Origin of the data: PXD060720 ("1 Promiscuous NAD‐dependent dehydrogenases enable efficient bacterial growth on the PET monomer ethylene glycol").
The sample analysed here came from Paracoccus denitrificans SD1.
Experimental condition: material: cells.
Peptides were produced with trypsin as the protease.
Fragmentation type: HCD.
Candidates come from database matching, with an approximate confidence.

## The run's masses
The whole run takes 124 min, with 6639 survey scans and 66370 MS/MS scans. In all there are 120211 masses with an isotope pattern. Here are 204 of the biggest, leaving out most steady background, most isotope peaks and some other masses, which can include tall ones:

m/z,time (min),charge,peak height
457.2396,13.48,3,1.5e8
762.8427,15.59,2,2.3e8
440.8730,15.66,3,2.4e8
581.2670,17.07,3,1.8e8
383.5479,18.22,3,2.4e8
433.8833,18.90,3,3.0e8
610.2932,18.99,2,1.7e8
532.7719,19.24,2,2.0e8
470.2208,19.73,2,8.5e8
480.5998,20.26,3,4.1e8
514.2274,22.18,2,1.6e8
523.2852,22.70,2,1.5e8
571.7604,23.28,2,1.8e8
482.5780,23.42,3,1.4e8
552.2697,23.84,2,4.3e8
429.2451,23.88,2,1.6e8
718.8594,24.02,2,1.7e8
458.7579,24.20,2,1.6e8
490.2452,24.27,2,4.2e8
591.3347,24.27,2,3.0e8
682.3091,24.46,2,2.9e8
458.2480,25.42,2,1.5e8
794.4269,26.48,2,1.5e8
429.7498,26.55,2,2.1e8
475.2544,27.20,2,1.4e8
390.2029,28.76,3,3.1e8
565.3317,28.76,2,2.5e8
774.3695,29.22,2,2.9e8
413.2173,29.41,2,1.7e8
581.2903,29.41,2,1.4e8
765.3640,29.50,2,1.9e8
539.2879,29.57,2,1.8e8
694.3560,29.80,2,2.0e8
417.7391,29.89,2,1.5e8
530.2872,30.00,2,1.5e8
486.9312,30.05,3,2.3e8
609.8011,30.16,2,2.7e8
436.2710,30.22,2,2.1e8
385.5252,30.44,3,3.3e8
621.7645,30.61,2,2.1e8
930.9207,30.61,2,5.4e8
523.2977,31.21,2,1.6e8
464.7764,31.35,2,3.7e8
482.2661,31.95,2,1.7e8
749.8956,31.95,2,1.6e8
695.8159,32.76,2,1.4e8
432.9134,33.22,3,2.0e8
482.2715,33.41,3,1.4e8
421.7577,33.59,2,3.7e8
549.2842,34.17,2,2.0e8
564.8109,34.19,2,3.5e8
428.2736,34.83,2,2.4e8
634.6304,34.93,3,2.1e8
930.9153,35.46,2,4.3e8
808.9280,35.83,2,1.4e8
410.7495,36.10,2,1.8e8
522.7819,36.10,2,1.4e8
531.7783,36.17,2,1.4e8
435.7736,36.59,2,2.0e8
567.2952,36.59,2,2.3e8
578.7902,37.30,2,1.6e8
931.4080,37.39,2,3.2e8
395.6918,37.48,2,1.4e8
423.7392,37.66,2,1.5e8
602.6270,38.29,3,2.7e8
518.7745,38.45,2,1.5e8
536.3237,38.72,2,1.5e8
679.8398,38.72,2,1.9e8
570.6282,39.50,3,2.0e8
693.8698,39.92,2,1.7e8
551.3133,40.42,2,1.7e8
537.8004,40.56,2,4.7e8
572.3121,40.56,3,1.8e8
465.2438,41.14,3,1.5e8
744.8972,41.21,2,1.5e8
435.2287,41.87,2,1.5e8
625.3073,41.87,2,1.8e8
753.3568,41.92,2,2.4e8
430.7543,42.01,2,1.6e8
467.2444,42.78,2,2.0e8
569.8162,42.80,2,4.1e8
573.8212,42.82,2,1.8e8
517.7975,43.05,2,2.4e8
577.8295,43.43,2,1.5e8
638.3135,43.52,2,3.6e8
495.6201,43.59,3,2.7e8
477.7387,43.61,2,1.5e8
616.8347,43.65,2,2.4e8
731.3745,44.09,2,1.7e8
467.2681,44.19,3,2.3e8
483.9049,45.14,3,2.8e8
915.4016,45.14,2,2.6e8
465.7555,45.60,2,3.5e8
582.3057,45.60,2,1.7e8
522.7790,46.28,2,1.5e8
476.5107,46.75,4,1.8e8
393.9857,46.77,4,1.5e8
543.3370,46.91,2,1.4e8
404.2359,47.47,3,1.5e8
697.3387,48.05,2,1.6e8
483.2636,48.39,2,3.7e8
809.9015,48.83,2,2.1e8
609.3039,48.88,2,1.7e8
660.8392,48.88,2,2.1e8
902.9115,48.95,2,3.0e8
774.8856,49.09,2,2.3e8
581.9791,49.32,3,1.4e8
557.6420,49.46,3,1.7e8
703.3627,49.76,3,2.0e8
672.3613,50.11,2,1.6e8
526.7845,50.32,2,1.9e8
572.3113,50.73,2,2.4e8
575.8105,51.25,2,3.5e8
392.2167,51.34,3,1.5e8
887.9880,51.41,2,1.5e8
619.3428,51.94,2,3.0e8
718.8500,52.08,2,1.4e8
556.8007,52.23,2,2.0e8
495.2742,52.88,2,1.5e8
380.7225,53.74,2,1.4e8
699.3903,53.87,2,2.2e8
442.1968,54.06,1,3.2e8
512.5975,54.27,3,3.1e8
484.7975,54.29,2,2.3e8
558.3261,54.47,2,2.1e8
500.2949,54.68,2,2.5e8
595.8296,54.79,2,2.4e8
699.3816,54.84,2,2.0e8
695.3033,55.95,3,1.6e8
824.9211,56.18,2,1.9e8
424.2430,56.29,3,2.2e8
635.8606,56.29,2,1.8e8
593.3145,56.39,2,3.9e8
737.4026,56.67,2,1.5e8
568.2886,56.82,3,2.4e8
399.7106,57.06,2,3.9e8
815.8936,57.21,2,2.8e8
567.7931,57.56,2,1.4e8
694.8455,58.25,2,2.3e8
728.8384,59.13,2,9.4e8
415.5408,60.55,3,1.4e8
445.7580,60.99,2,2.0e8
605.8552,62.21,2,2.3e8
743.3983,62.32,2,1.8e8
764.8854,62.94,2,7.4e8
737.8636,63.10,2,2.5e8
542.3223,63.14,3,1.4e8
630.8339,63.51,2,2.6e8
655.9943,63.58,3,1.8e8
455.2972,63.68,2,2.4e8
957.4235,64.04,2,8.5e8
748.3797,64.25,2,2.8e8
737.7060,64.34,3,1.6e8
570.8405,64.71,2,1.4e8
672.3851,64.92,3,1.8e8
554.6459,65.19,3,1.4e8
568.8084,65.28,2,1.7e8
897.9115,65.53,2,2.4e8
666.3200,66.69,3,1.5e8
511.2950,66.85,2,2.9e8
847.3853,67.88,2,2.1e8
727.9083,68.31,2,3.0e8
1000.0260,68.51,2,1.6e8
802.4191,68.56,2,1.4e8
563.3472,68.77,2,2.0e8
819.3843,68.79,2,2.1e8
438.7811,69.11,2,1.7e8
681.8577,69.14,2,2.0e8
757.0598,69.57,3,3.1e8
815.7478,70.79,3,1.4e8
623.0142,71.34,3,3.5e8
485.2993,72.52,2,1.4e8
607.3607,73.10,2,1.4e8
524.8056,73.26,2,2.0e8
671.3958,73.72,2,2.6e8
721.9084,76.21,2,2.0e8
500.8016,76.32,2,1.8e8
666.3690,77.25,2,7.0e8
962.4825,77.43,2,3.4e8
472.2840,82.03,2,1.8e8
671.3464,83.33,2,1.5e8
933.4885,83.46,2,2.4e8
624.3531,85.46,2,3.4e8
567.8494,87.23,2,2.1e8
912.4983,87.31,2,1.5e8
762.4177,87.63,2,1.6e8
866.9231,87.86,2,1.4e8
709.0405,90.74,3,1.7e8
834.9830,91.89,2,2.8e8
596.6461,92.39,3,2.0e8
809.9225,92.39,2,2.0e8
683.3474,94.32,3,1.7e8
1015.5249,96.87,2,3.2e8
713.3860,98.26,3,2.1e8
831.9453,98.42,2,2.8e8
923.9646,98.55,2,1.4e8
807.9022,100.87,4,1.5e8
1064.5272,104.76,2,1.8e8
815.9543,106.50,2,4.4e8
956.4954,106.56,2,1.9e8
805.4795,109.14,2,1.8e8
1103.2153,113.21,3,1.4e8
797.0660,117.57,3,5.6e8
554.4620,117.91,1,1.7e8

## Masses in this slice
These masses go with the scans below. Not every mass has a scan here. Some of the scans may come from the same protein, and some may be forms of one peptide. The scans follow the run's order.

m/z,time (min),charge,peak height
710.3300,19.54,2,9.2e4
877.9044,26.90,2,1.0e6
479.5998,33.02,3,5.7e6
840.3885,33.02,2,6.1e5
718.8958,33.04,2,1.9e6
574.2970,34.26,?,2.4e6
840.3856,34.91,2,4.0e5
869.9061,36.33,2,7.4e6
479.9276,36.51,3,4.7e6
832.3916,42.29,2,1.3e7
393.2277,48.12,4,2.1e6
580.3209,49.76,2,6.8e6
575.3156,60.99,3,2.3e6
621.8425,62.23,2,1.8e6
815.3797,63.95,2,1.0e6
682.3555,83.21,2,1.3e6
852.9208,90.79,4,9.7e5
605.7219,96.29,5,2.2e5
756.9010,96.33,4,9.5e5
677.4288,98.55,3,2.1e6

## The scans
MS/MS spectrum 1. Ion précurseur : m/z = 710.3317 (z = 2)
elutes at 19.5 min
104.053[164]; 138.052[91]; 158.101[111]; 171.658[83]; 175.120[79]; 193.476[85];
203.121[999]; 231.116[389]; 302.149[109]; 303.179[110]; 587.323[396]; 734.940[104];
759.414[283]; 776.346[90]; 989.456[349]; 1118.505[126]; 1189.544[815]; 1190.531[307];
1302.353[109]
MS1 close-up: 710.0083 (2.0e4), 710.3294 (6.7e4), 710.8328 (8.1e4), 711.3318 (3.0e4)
Potential peptides:
1) MVAEDDTAGQVGAR (confidence 99%)
Annotation: Imm-M = 104.053; y(1) = 175.120; a(2) = 203.121; b(2) = 231.116; b(3) = 302.149; y(3) = 303.179; y(6) = 587.323; y(8) = 759.414; y(10) = 989.456; y(11) = 1118.505; y(12) = 1189.544

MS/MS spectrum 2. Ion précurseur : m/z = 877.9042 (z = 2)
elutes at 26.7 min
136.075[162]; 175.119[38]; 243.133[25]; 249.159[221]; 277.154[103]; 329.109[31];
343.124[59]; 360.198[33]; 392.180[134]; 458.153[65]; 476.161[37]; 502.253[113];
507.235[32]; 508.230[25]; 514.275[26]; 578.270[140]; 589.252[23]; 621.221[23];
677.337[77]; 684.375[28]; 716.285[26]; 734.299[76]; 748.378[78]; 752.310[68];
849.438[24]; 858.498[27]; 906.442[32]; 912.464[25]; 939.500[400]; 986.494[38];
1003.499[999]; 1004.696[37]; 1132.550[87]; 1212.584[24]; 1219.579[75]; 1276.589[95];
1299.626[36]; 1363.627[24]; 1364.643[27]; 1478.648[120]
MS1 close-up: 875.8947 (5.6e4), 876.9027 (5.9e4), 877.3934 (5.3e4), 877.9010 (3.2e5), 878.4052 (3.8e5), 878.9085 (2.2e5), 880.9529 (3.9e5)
Potential peptides:
1) IYDSGSEPGTAVAM(+15.99)ANR (confidence 99%)
Annotation: Imm-Y = 136.075; y(1) = 175.119; a(2) = 249.159; b(2) = 277.154; y(3) = 360.198; b(3) = 392.180; y(10)^2 = 502.253; y(4) = 507.235; y(5)-CH4SO = 514.275; y(5) = 578.270; y(6) = 677.337; y(7)-CH4SO = 684.375; b(7)-H2O = 734.299; y(7) = 748.378; b(7) = 752.310; y(8) = 849.438; y(9) = 906.442; y(10)-CH4SO = 939.500; y(10) = 1003.499; y(11) = 1132.550; y(12) = 1219.579; y(13) = 1276.589; y(14)-CH4SO = 1299.626; y(14) = 1363.627; y(15) = 1478.648

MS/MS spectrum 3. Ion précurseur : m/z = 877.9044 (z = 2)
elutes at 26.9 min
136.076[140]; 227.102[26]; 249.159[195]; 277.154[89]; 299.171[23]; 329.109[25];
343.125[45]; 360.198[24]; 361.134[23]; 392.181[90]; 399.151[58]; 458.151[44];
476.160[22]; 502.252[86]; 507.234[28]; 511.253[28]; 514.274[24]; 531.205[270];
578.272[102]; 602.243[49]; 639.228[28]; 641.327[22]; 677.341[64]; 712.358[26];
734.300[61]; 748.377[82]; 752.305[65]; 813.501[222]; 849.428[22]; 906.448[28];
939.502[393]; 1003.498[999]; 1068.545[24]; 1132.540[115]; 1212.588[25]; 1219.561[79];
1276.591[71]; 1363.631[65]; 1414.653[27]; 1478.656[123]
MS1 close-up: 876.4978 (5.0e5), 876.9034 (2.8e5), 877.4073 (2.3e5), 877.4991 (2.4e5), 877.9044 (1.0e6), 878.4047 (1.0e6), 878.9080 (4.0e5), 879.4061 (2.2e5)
Same precursor as scan 2 and at about the same time. Shared peaks include that scan's y(9), y(10), y(10)^2, y(11), y(12), y(13), y(14) and y(15).
Potential peptides:
1) IYDSGSEPGTAVAM(+15.99)ANR (confidence 99%)
Annotation: Imm-Y = 136.076; int EP = 227.102; a(2) = 249.159; b(2) = 277.154; y(3) = 360.198; int SGSE = 361.134; b(3) = 392.181; y(10)^2 = 502.252; y(4) = 507.234; y(5)-CH4SO = 514.274; y(5) = 578.272; y(6) = 677.341; b(7)-H2O = 734.300; y(7) = 748.377; b(7) = 752.305; y(8) = 849.428; y(9) = 906.448; y(10)-CH4SO = 939.502; y(10) = 1003.498; y(11)-CH4SO = 1068.545; y(11) = 1132.540; y(13)-CH4SO = 1212.588; y(12) = 1219.561; y(13) = 1276.591; y(14) = 1363.631; y(15)-CH4SO = 1414.653; y(15) = 1478.656
Another precursor seems to contribute: AVQAEAAAPAEAAAPEGDN (2+, m/z 876.90): b(3) = 299.171; y(5) = 531.205; y(6) = 602.243; b(7) = 641.327; b(8) = 712.358

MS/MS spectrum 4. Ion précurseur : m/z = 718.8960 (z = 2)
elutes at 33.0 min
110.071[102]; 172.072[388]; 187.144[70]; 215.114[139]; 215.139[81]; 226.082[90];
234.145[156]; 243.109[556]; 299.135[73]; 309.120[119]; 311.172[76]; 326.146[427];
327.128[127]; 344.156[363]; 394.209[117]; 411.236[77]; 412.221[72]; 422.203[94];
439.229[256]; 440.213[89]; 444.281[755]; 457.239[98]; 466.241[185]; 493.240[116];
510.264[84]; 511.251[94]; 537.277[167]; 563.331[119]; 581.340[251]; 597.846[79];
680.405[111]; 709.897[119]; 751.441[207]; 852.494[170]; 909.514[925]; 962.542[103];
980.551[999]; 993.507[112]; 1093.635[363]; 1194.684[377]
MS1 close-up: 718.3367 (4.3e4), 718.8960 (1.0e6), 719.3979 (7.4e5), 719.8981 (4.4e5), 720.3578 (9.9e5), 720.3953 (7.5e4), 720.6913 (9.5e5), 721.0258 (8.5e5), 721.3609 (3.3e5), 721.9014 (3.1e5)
Potential peptides:
1) NGATLAGTAVHPLSK (confidence 99%)
Annotation: Imm-H = 110.071; b(2) = 172.072; int TL-CO = 187.144; a(3) = 215.114; int TL = 215.139; b(3)-NH3 = 226.082; y(2) = 234.145; b(3) = 243.109; b(4)-H2O = 326.146; b(4)-NH3 = 327.128; b(4) = 344.156; b(5)-H2O = 439.229; b(5)-NH3 = 440.213; y(4) = 444.281; b(5) = 457.239; b(6)-H2O = 510.264; b(6)-NH3 = 511.251; b(12)-NH3^2 = 537.277; y(5)-H2O = 563.331; y(5) = 581.340; y(12)^2 = 597.846; y(6) = 680.405; parent-H2O^2 = 709.897; y(7) = 751.441; y(8) = 852.494; y(9) = 909.514; y(10)-H2O = 962.542; y(10) = 980.551; b(11) = 993.507; y(11) = 1093.635; y(12) = 1194.684

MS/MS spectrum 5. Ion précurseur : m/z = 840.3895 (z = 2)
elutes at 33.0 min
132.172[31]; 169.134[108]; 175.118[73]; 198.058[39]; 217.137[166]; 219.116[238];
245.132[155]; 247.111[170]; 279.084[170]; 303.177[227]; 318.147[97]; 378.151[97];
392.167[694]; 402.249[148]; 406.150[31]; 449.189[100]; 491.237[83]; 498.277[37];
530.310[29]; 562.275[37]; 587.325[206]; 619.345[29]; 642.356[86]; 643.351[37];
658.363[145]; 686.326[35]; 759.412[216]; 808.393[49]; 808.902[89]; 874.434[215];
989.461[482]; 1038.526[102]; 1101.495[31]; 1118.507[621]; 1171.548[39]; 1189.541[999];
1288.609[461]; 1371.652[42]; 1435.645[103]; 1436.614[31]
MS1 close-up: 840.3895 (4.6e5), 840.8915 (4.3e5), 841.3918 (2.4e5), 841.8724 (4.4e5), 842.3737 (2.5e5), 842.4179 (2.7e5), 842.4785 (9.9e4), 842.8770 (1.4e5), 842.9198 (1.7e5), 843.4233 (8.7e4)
Against scan 1, this peptide measures about 260.12 Da heavier. The peaks in common include that scan's y(1), y(3), y(6), y(8), y(10), y(11) and y(12). Shifted by that mass: scan 1's b(2) to 491.237 (b(4) here), b(3) to 562.275 (b(5) here).
Potential peptides:
1) IMM(+15.99)VAEDDTAGQVGAR (confidence 99%)
Annotation: y(1) = 175.118; a(2) = 217.137; int M(+15.99)V-CO = 219.116; b(2) = 245.132; int M(+15.99)V = 247.111; int MM(+15.99) = 279.084; y(3) = 303.177; int M(+15.99)VA = 318.147; int MM(+15.99)V = 378.151; b(3) = 392.167; y(4) = 402.249; int MM(+15.99)VA = 449.189; b(4) = 491.237; b(5)-CH4SO = 498.277; y(5) = 530.310; b(5) = 562.275; y(6) = 587.325; y(7) = 658.363; y(8) = 759.412; parent-CH4SO^2 = 808.393; y(9) = 874.434; y(10) = 989.461; y(11)-NH3 = 1101.495; y(11) = 1118.507; y(12)-H2O = 1171.548; y(12) = 1189.541; y(13) = 1288.609; y(14)-CH4SO = 1371.652; y(14) = 1435.645

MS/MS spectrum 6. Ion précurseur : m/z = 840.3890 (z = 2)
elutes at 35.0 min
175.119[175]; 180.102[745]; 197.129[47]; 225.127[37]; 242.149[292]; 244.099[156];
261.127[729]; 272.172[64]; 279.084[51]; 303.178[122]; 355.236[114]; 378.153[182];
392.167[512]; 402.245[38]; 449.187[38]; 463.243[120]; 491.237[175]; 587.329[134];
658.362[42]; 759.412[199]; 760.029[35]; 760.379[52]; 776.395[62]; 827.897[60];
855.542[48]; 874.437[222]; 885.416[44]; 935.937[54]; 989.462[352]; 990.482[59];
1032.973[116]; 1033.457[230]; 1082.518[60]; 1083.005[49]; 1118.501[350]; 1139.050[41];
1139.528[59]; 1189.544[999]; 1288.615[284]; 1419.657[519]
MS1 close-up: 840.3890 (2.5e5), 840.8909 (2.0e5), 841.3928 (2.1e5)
The same precursor as scan 5, but 2 min later. A modification may sit on another residue here, which would move the fragments between the two sites. Recurring here: scan 5's y(6), y(7), y(8), y(9), y(10), y(11), y(12) and y(13).
Potential peptides:
1) IM(+15.99)MVAEDDTAGQVGAR (confidence 99%)
Annotation: y(1) = 175.119; b(2)-CH4SO = 197.129; b(2) = 261.127; int M(+15.99)M = 279.084; y(3) = 303.178; int M(+15.99)MV = 378.153; b(3) = 392.167; y(4) = 402.245; int M(+15.99)MVA = 449.187; a(4) = 463.243; b(4) = 491.237; y(6) = 587.329; y(7) = 658.362; y(8) = 759.412; y(9) = 874.437; y(10) = 989.462; y(11) = 1118.501; y(12) = 1189.544; y(13) = 1288.615; y(14) = 1419.657

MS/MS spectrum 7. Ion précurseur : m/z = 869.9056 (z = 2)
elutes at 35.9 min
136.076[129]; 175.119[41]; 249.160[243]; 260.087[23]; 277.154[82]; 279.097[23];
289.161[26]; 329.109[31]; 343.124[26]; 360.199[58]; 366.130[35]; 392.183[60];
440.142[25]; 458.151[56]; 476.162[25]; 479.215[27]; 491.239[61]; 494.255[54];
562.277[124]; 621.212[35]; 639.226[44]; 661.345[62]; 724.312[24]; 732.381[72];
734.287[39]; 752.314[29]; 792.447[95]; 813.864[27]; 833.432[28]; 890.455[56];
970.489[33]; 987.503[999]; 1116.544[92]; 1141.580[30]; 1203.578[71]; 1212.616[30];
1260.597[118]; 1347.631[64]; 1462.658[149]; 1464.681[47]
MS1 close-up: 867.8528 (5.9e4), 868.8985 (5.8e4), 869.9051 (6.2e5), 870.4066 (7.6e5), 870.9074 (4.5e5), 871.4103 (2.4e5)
Against scan 2, this peptide measures about 16.00 Da lighter. The peaks in common include scan 2's b(2), b(3), b(7), y(1) and y(3). Moved by the same mass: scan 2's y(4) to 491.239, y(5) to 562.277, y(6) to 661.345, y(7) to 732.381, y(8) to 833.432.
Potential peptides:
1) IYDSGSEPGTAVAMANR (confidence 99%)
Annotation: Imm-Y = 136.076; y(1) = 175.119; a(2) = 249.160; int DSG = 260.087; b(2) = 277.154; int YD = 279.097; y(2) = 289.161; y(3) = 360.199; int YDS = 366.130; b(3) = 392.183; b(4) = 479.215; y(4) = 491.239; y(10)^2 = 494.255; y(5) = 562.277; y(6) = 661.345; a(7) = 724.312; y(7) = 732.381; b(7) = 752.314; y(8) = 833.432; y(9) = 890.455; y(10) = 987.503; y(11) = 1116.544; y(12) = 1203.578; y(13) = 1260.597; y(14) = 1347.631; y(15) = 1462.658

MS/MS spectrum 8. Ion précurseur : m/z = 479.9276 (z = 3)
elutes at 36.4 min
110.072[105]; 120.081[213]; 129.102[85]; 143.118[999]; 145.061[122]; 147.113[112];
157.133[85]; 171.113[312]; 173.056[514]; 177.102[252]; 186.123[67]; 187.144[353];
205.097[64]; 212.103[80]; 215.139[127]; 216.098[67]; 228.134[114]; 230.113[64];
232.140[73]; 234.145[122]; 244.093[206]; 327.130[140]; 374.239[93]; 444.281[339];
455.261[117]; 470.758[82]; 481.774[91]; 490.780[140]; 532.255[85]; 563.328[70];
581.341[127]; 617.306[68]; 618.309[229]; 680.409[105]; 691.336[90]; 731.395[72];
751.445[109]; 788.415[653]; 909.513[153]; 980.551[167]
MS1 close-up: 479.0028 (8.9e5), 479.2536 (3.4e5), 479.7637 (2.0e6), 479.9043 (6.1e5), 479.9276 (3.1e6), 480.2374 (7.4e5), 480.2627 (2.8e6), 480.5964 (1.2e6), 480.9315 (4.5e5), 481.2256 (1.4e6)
Against scan 4, the neutral mass is about 0.98 Da heavier. Shared peaks include that scan's y(2), y(4), y(5), y(6), y(7), y(9) and y(10). Moved by the same mass: that scan's b(2) to 173.056, b(3) to 244.093.
Potential peptides:
1) N(+0.98)GATLAGTAVHPLSK (confidence 98%)
Annotation: Imm-H = 110.072; y(1)-H2O = 129.102; a(2) = 145.061; y(1) = 147.113; b(2) = 173.056; int GAT-H2O = 212.103; a(3) = 216.098; int GAT = 230.113; y(2) = 234.145; b(3) = 244.093; b(4)-H2O = 327.130; y(4) = 444.281; y(9)^2 = 455.261; y(10)-H2O^2 = 481.774; y(10)^2 = 490.780; y(5)-H2O = 563.328; y(5) = 581.341; y(6) = 680.409; y(7) = 751.445; y(9) = 909.513; y(10) = 980.551

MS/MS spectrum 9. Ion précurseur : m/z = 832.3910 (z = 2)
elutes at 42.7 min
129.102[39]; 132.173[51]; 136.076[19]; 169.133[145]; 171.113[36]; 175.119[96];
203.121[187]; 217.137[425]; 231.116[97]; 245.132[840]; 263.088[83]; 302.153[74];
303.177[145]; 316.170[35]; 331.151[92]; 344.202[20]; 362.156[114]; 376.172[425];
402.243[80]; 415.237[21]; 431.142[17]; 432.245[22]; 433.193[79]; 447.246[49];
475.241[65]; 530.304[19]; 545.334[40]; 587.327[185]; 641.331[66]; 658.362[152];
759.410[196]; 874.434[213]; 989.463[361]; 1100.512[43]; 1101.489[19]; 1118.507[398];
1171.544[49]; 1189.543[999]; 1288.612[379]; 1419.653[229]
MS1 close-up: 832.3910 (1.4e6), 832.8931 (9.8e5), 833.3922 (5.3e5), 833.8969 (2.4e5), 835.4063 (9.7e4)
Compared with scan 6, this peptide measures about 16.00 Da lighter. Recurring here: scan 6's y(7), y(8), y(9), y(10), y(11), y(12), y(13) and y(14). Moved by the same mass: scan 6's b(2) to 245.132, b(3) to 376.172, b(4) to 475.241.
Potential peptides:
1) IMMVAEDDTAGQVGAR (confidence 99%)
Annotation: int VA = 171.113; y(1) = 175.119; int MV-CO = 203.121; a(2) = 217.137; int MV = 231.116; b(2) = 245.132; int MM = 263.088; int MVA = 302.153; y(3) = 303.177; int MMV = 362.156; b(3) = 376.172; y(4) = 402.243; int AEDD = 431.142; int MMVA = 433.193; a(4) = 447.246; b(4) = 475.241; y(5) = 530.304; y(6) = 587.327; y(7)-NH3 = 641.331; y(7) = 658.362; y(8) = 759.410; y(9) = 874.434; y(10) = 989.463; y(11)-NH3 = 1101.489; y(11) = 1118.507; y(12)-H2O = 1171.544; y(12) = 1189.543; y(13) = 1288.612; y(14) = 1419.653

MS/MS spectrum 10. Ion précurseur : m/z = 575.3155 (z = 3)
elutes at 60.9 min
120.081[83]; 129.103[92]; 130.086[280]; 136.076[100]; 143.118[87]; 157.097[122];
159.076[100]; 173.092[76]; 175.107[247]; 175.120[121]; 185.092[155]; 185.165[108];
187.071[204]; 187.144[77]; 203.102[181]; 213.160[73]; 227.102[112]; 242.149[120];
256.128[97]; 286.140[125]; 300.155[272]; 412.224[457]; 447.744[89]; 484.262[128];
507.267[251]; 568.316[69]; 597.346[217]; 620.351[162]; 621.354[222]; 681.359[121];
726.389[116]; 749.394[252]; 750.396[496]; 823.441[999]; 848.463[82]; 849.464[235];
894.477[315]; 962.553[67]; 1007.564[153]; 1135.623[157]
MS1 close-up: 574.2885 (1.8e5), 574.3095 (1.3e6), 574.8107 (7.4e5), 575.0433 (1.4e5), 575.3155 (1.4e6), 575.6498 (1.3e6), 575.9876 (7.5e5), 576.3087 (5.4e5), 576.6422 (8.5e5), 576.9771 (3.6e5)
Potential peptides:
1) TTTATLGALAPELATHR (confidence 99%)
Annotation: int TA = 173.092; a(2) = 175.107; y(1) = 175.120; b(2)-H2O = 185.092; b(2) = 203.102; int PE = 227.102; int LGA = 242.149; b(3)-H2O = 286.140; y(7)^2 = 412.224; y(8)^2 = 447.744; y(4) = 484.262; y(11)^2 = 568.316; y(5) = 597.346; y(6) = 726.389; y(7) = 823.441; y(8) = 894.477; y(9) = 1007.564; y(11) = 1135.623

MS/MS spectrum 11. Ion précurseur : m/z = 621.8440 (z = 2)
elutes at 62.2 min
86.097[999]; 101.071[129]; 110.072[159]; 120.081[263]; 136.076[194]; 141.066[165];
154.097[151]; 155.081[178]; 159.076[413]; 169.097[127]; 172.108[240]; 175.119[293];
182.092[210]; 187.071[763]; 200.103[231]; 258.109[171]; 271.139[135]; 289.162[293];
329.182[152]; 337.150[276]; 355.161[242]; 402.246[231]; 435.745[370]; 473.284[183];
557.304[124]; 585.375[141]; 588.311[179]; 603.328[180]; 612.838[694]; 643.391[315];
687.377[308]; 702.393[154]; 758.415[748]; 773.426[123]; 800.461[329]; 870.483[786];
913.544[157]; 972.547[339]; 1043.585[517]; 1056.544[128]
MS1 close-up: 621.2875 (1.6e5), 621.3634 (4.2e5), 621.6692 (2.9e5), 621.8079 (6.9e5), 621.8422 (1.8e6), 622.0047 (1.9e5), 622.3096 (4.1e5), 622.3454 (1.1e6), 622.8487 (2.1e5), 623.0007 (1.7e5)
Potential peptides:
1) QAATIDQLLGGR (confidence 99%)
Annotation: Imm-L/I = 86.097; a(1) = 101.071; a(2) = 172.108; y(1) = 175.119; b(2)-H2O = 182.092; b(2) = 200.103; b(3) = 271.139; y(3) = 289.162; b(4)-NH3 = 355.161; y(4) = 402.246; parent-H2O^2 = 612.838; y(6) = 643.391; y(7) = 758.415; y(9) = 972.547; y(10) = 1043.585
Another precursor seems to contribute: GEADPAVEWLR (2+, m/z 621.81): b(2) = 187.071; b(3) = 258.109; y(4) = 603.328; y(5) = 702.393; y(6) = 773.426; y(7) = 870.483; y(9) = 1056.544

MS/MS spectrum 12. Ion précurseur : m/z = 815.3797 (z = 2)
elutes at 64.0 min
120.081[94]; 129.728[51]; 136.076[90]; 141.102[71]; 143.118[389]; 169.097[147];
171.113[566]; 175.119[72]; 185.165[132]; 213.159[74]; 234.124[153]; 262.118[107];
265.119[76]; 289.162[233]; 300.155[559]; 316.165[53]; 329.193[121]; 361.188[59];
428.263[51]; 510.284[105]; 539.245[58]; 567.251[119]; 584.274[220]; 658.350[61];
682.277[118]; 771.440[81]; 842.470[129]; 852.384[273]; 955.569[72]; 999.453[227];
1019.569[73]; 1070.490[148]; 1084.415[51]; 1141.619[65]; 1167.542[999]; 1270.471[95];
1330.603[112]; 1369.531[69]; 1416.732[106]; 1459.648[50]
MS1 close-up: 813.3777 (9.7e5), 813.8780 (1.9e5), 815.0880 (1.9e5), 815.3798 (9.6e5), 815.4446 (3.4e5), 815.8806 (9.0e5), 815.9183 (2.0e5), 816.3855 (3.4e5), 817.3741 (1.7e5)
Potential peptides:
1) AVEYPAFGIDYDNR (confidence 99%)
Annotation: Imm-F = 120.081; Imm-Y = 136.076; int PA-CO = 141.102; a(2) = 143.118; int PA = 169.097; b(2) = 171.113; y(1) = 175.119; y(2) = 289.162; b(3) = 300.155; int PAF = 316.165; y(4) = 567.251; y(10)^2 = 584.274; y(5) = 682.277; y(7) = 852.384; y(8) = 999.453; y(9) = 1070.490; y(10) = 1167.542; y(11) = 1330.603; y(12) = 1459.648
Another precursor seems to contribute: VISSTDALALTEVPGR (2+, m/z 814.95): b(2) = 213.159; y(3) = 329.193; y(4) = 428.263; y(6) = 658.350; y(7) = 771.440; y(8) = 842.470; y(11) = 1141.619; y(14) = 1416.732

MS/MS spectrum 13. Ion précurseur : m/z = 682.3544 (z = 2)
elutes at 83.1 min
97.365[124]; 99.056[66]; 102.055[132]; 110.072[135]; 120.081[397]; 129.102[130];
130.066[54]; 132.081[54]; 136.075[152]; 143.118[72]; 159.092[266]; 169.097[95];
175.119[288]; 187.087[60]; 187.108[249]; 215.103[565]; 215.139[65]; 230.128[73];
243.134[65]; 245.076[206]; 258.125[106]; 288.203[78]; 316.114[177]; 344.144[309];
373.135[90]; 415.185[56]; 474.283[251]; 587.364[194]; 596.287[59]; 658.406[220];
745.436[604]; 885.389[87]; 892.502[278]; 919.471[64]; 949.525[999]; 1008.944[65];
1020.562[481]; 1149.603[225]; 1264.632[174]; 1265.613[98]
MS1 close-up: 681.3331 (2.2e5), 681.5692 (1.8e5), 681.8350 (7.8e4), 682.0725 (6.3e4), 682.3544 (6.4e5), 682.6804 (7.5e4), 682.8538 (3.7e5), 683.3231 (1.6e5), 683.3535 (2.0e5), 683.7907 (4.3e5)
Potential peptides:
1) VDEAGFSAIWLR (confidence 99%)
Annotation: Imm-E = 102.055; Imm-F = 120.081; Imm-W = 159.092; y(1) = 175.119; a(2) = 187.108; b(2) = 215.103; int DE = 245.076; y(2) = 288.203; int DEA = 316.114; b(3) = 344.144; int DEAG = 373.135; b(4) = 415.185; y(3) = 474.283; y(4) = 587.364; y(5) = 658.406; y(6) = 745.436; y(7) = 892.502; y(8) = 949.525; y(9) = 1020.562; y(10) = 1149.603; y(11) = 1264.632

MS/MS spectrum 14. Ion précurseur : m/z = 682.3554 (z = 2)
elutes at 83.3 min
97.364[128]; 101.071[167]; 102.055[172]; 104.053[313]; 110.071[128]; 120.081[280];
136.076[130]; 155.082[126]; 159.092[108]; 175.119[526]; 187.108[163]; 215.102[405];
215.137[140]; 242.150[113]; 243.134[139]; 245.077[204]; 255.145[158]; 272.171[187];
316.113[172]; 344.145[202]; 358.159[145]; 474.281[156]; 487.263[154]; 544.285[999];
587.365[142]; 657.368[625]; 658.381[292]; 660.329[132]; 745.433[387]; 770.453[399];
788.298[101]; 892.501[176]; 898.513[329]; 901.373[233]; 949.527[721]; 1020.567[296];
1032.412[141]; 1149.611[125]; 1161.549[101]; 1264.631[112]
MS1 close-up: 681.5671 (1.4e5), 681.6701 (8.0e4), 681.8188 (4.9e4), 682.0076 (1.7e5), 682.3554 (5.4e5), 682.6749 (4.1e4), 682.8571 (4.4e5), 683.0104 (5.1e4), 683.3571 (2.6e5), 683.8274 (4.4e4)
Same precursor as scan 13 and at about the same time. The peaks in common include scan 13's y(3), y(4), y(6), y(7), y(8), y(9), y(10) and y(11).
Potential peptides:
1) VDEAGFSAIWLR (confidence 99%)
Annotation: Imm-E = 102.055; Imm-F = 120.081; Imm-W = 159.092; y(1) = 175.119; a(2) = 187.108; b(2) = 215.102; int DEA = 316.113; b(3) = 344.145; y(3) = 474.281; y(4) = 587.365; y(6) = 745.433; y(7) = 892.501; y(8) = 949.527; y(9) = 1020.567; y(10) = 1149.611; y(11) = 1264.631
Another precursor seems to contribute: IEDIDDAEMIQLIGTNPR (3+, m/z 681.67): b(2) = 243.134; y(2) = 272.171; b(3) = 358.159; y(4) = 487.263; y(5) = 544.285; y(6) = 657.368; y(7) = 770.453; y(8) = 898.513; b(8) = 901.373; b(9) = 1032.412

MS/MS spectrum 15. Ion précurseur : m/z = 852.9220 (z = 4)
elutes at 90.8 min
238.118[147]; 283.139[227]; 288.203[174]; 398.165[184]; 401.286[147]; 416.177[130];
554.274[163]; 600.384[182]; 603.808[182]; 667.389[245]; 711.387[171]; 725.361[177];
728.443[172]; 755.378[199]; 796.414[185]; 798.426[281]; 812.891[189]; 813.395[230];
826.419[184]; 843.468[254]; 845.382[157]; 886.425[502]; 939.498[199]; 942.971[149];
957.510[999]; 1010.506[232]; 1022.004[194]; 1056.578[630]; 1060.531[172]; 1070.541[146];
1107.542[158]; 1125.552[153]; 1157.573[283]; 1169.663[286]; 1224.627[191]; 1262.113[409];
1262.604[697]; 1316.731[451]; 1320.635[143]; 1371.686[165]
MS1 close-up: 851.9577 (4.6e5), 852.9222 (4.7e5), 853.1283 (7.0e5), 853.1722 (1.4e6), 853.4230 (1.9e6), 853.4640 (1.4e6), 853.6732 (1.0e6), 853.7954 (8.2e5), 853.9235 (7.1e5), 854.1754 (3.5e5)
Potential peptides:
1) AASPANVFKPYGYGTLFDLDRDPDMPIQPGR (confidence 90%)
Annotation: int PAN = 283.139; y(10)-H2O^2 = 554.274; y(6) = 667.389; y(13)^2 = 755.378; y(7) = 798.426; y(14)^2 = 812.891; y(14)^2+i = 813.395; y(15)^2 = 886.425; y(16)^2 = 942.971; y(9) = 1010.506; y(18)^2 = 1022.004; y(28)^3 = 1060.531; y(10)-H2O = 1107.542; y(10) = 1125.552; y(22)^2 = 1262.113; y(22)^2+i = 1262.604

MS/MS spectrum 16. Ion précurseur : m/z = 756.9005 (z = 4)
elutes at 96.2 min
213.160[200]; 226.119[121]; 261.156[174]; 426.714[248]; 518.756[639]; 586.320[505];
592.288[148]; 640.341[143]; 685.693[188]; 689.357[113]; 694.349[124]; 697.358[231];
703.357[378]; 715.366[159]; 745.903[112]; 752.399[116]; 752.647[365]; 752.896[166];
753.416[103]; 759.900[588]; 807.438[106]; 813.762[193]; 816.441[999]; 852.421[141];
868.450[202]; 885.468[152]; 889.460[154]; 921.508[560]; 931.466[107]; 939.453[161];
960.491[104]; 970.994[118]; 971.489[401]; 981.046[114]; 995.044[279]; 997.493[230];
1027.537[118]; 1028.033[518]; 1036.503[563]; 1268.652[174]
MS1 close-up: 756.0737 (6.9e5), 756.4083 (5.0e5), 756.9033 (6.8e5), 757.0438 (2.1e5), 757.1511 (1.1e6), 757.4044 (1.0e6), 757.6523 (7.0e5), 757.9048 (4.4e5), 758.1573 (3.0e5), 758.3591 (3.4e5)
Potential peptides:
1) RPASEVIDELGTHLLPLFPSHEPEVNK (confidence 99%)
Annotation: int VI = 213.160; y(2) = 261.156; y(7)^2 = 426.714; y(9)^2 = 518.756; y(5) = 586.320; y(10)^2 = 592.288; b(6) = 640.341; b(13)-H2O^2 = 694.349; y(12)^2 = 697.358; b(13)^2 = 703.357; y(6) = 715.366; parent-H2O^4 = 752.399; parent-NH3^4 = 752.647; parent-NH3^4+i = 752.896; b(14)^2 = 759.900; b(15)-H2O^2 = 807.438; b(22)^3 = 813.762; b(15)^2 = 816.441; y(7) = 852.421; b(8) = 868.450; b(17)^2 = 921.508; y(8) = 939.453; b(18)^2 = 995.044; b(9) = 997.493; y(9) = 1036.503; b(12) = 1268.652

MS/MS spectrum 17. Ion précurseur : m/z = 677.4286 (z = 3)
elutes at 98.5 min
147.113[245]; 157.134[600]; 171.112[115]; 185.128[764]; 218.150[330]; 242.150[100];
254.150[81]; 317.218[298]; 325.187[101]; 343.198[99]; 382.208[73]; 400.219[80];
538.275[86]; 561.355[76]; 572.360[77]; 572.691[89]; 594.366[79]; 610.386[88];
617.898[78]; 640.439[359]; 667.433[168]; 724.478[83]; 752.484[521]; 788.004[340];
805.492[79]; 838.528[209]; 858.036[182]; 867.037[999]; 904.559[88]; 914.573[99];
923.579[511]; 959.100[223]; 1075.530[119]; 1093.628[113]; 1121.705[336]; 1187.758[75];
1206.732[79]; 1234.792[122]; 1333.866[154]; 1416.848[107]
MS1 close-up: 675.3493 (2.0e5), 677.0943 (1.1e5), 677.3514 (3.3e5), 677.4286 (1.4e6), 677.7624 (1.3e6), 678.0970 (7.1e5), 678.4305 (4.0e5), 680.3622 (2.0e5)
Potential peptides:
1) IAIGTAGIVLPLRDPLIVAK (confidence 99%)
Annotation: y(1) = 147.113; a(2) = 157.134; int IG = 171.112; b(2) = 185.128; y(2) = 218.150; int AIG = 242.150; y(3) = 317.218; int AIGT = 343.198; y(10)^2 = 561.355; y(11)^2 = 617.898; y(6) = 640.439; y(12)^2 = 667.433; y(14)^2 = 752.484; y(15)^2 = 788.004; y(16)^2 = 838.528; y(17)-H2O^2 = 858.036; y(17)^2 = 867.037; y(18)-H2O^2 = 914.573; y(18)^2 = 923.579; y(19)^2 = 959.100; y(10) = 1121.705; y(11) = 1234.792; y(12) = 1333.866

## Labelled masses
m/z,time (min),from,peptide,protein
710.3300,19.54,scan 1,MVAEDDTAGQVGAR,"Amino acid/amide ABC transporter substrate-binding protein, HAAT family (A1B929)"
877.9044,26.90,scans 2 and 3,IYDSGSEPGTAVAM(+15.99)ANR,"Amino acid/amide ABC transporter substrate-binding protein, HAAT family (A1B929)"
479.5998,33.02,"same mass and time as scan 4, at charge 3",NGATLAGTAVHPLSK,"Amino acid/amide ABC transporter substrate-binding protein, HAAT family (A1B929)"
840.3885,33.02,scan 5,IMM(+15.99)VAEDDTAGQVGAR,"Amino acid/amide ABC transporter substrate-binding protein, HAAT family (A1B929)"
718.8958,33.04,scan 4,NGATLAGTAVHPLSK,"Amino acid/amide ABC transporter substrate-binding protein, HAAT family (A1B929)"
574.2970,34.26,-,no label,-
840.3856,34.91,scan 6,IM(+15.99)MVAEDDTAGQVGAR,"Amino acid/amide ABC transporter substrate-binding protein, HAAT family (A1B929)"
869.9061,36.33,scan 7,IYDSGSEPGTAVAMANR,"Amino acid/amide ABC transporter substrate-binding protein, HAAT family (A1B929)"
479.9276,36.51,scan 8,N(+0.98)GATLAGTAVHPLSK,"Amino acid/amide ABC transporter substrate-binding protein, HAAT family (A1B929)"
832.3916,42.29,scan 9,IMMVAEDDTAGQVGAR,"Amino acid/amide ABC transporter substrate-binding protein, HAAT family (A1B929)"
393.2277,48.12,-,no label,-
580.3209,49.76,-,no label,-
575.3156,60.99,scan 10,TTTATLGALAPELATHR,Luciferase family protein (A1AYK0)
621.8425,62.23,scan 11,QAATIDQLLGGR,Luciferase family protein (A1AYK0)
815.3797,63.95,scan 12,AVEYPAFGIDYDNR,Luciferase family protein (A1AYK0)
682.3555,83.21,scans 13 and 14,VDEAGFSAIWLR,Luciferase family protein (A1AYK0)
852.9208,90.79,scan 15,AASPANVFKPYGYGTLFDLDRDPDMPIQPGR,Luciferase family protein (A1AYK0)
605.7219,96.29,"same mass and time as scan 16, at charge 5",RPASEVIDELGTHLLPLFPSHEPEVNK,Luciferase family protein (A1AYK0)
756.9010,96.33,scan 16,RPASEVIDELGTHLLPLFPSHEPEVNK,Luciferase family protein (A1AYK0)
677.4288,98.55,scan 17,IAIGTAGIVLPLRDPLIVAK,Luciferase family protein (A1AYK0)

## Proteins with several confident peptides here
- Scans 1, 2, 3, 4, 5, 6, 7, 8 and 9: 4 peptides of Amino acid/amide ABC transporter substrate-binding protein, HAAT family (Pden_3957, A1B929). These scans cover residues 96-112, 184-199 and 208-222 of its 400 residues.
- Scans 10, 11, 12, 13, 14, 15, 16 and 17: 7 peptides of Luciferase family protein (Pden_0230, A1AYK0). These scans cover residues 22-38, 78-89, 121-152, 163-176, 262-292 and 325-351 of its 359 residues.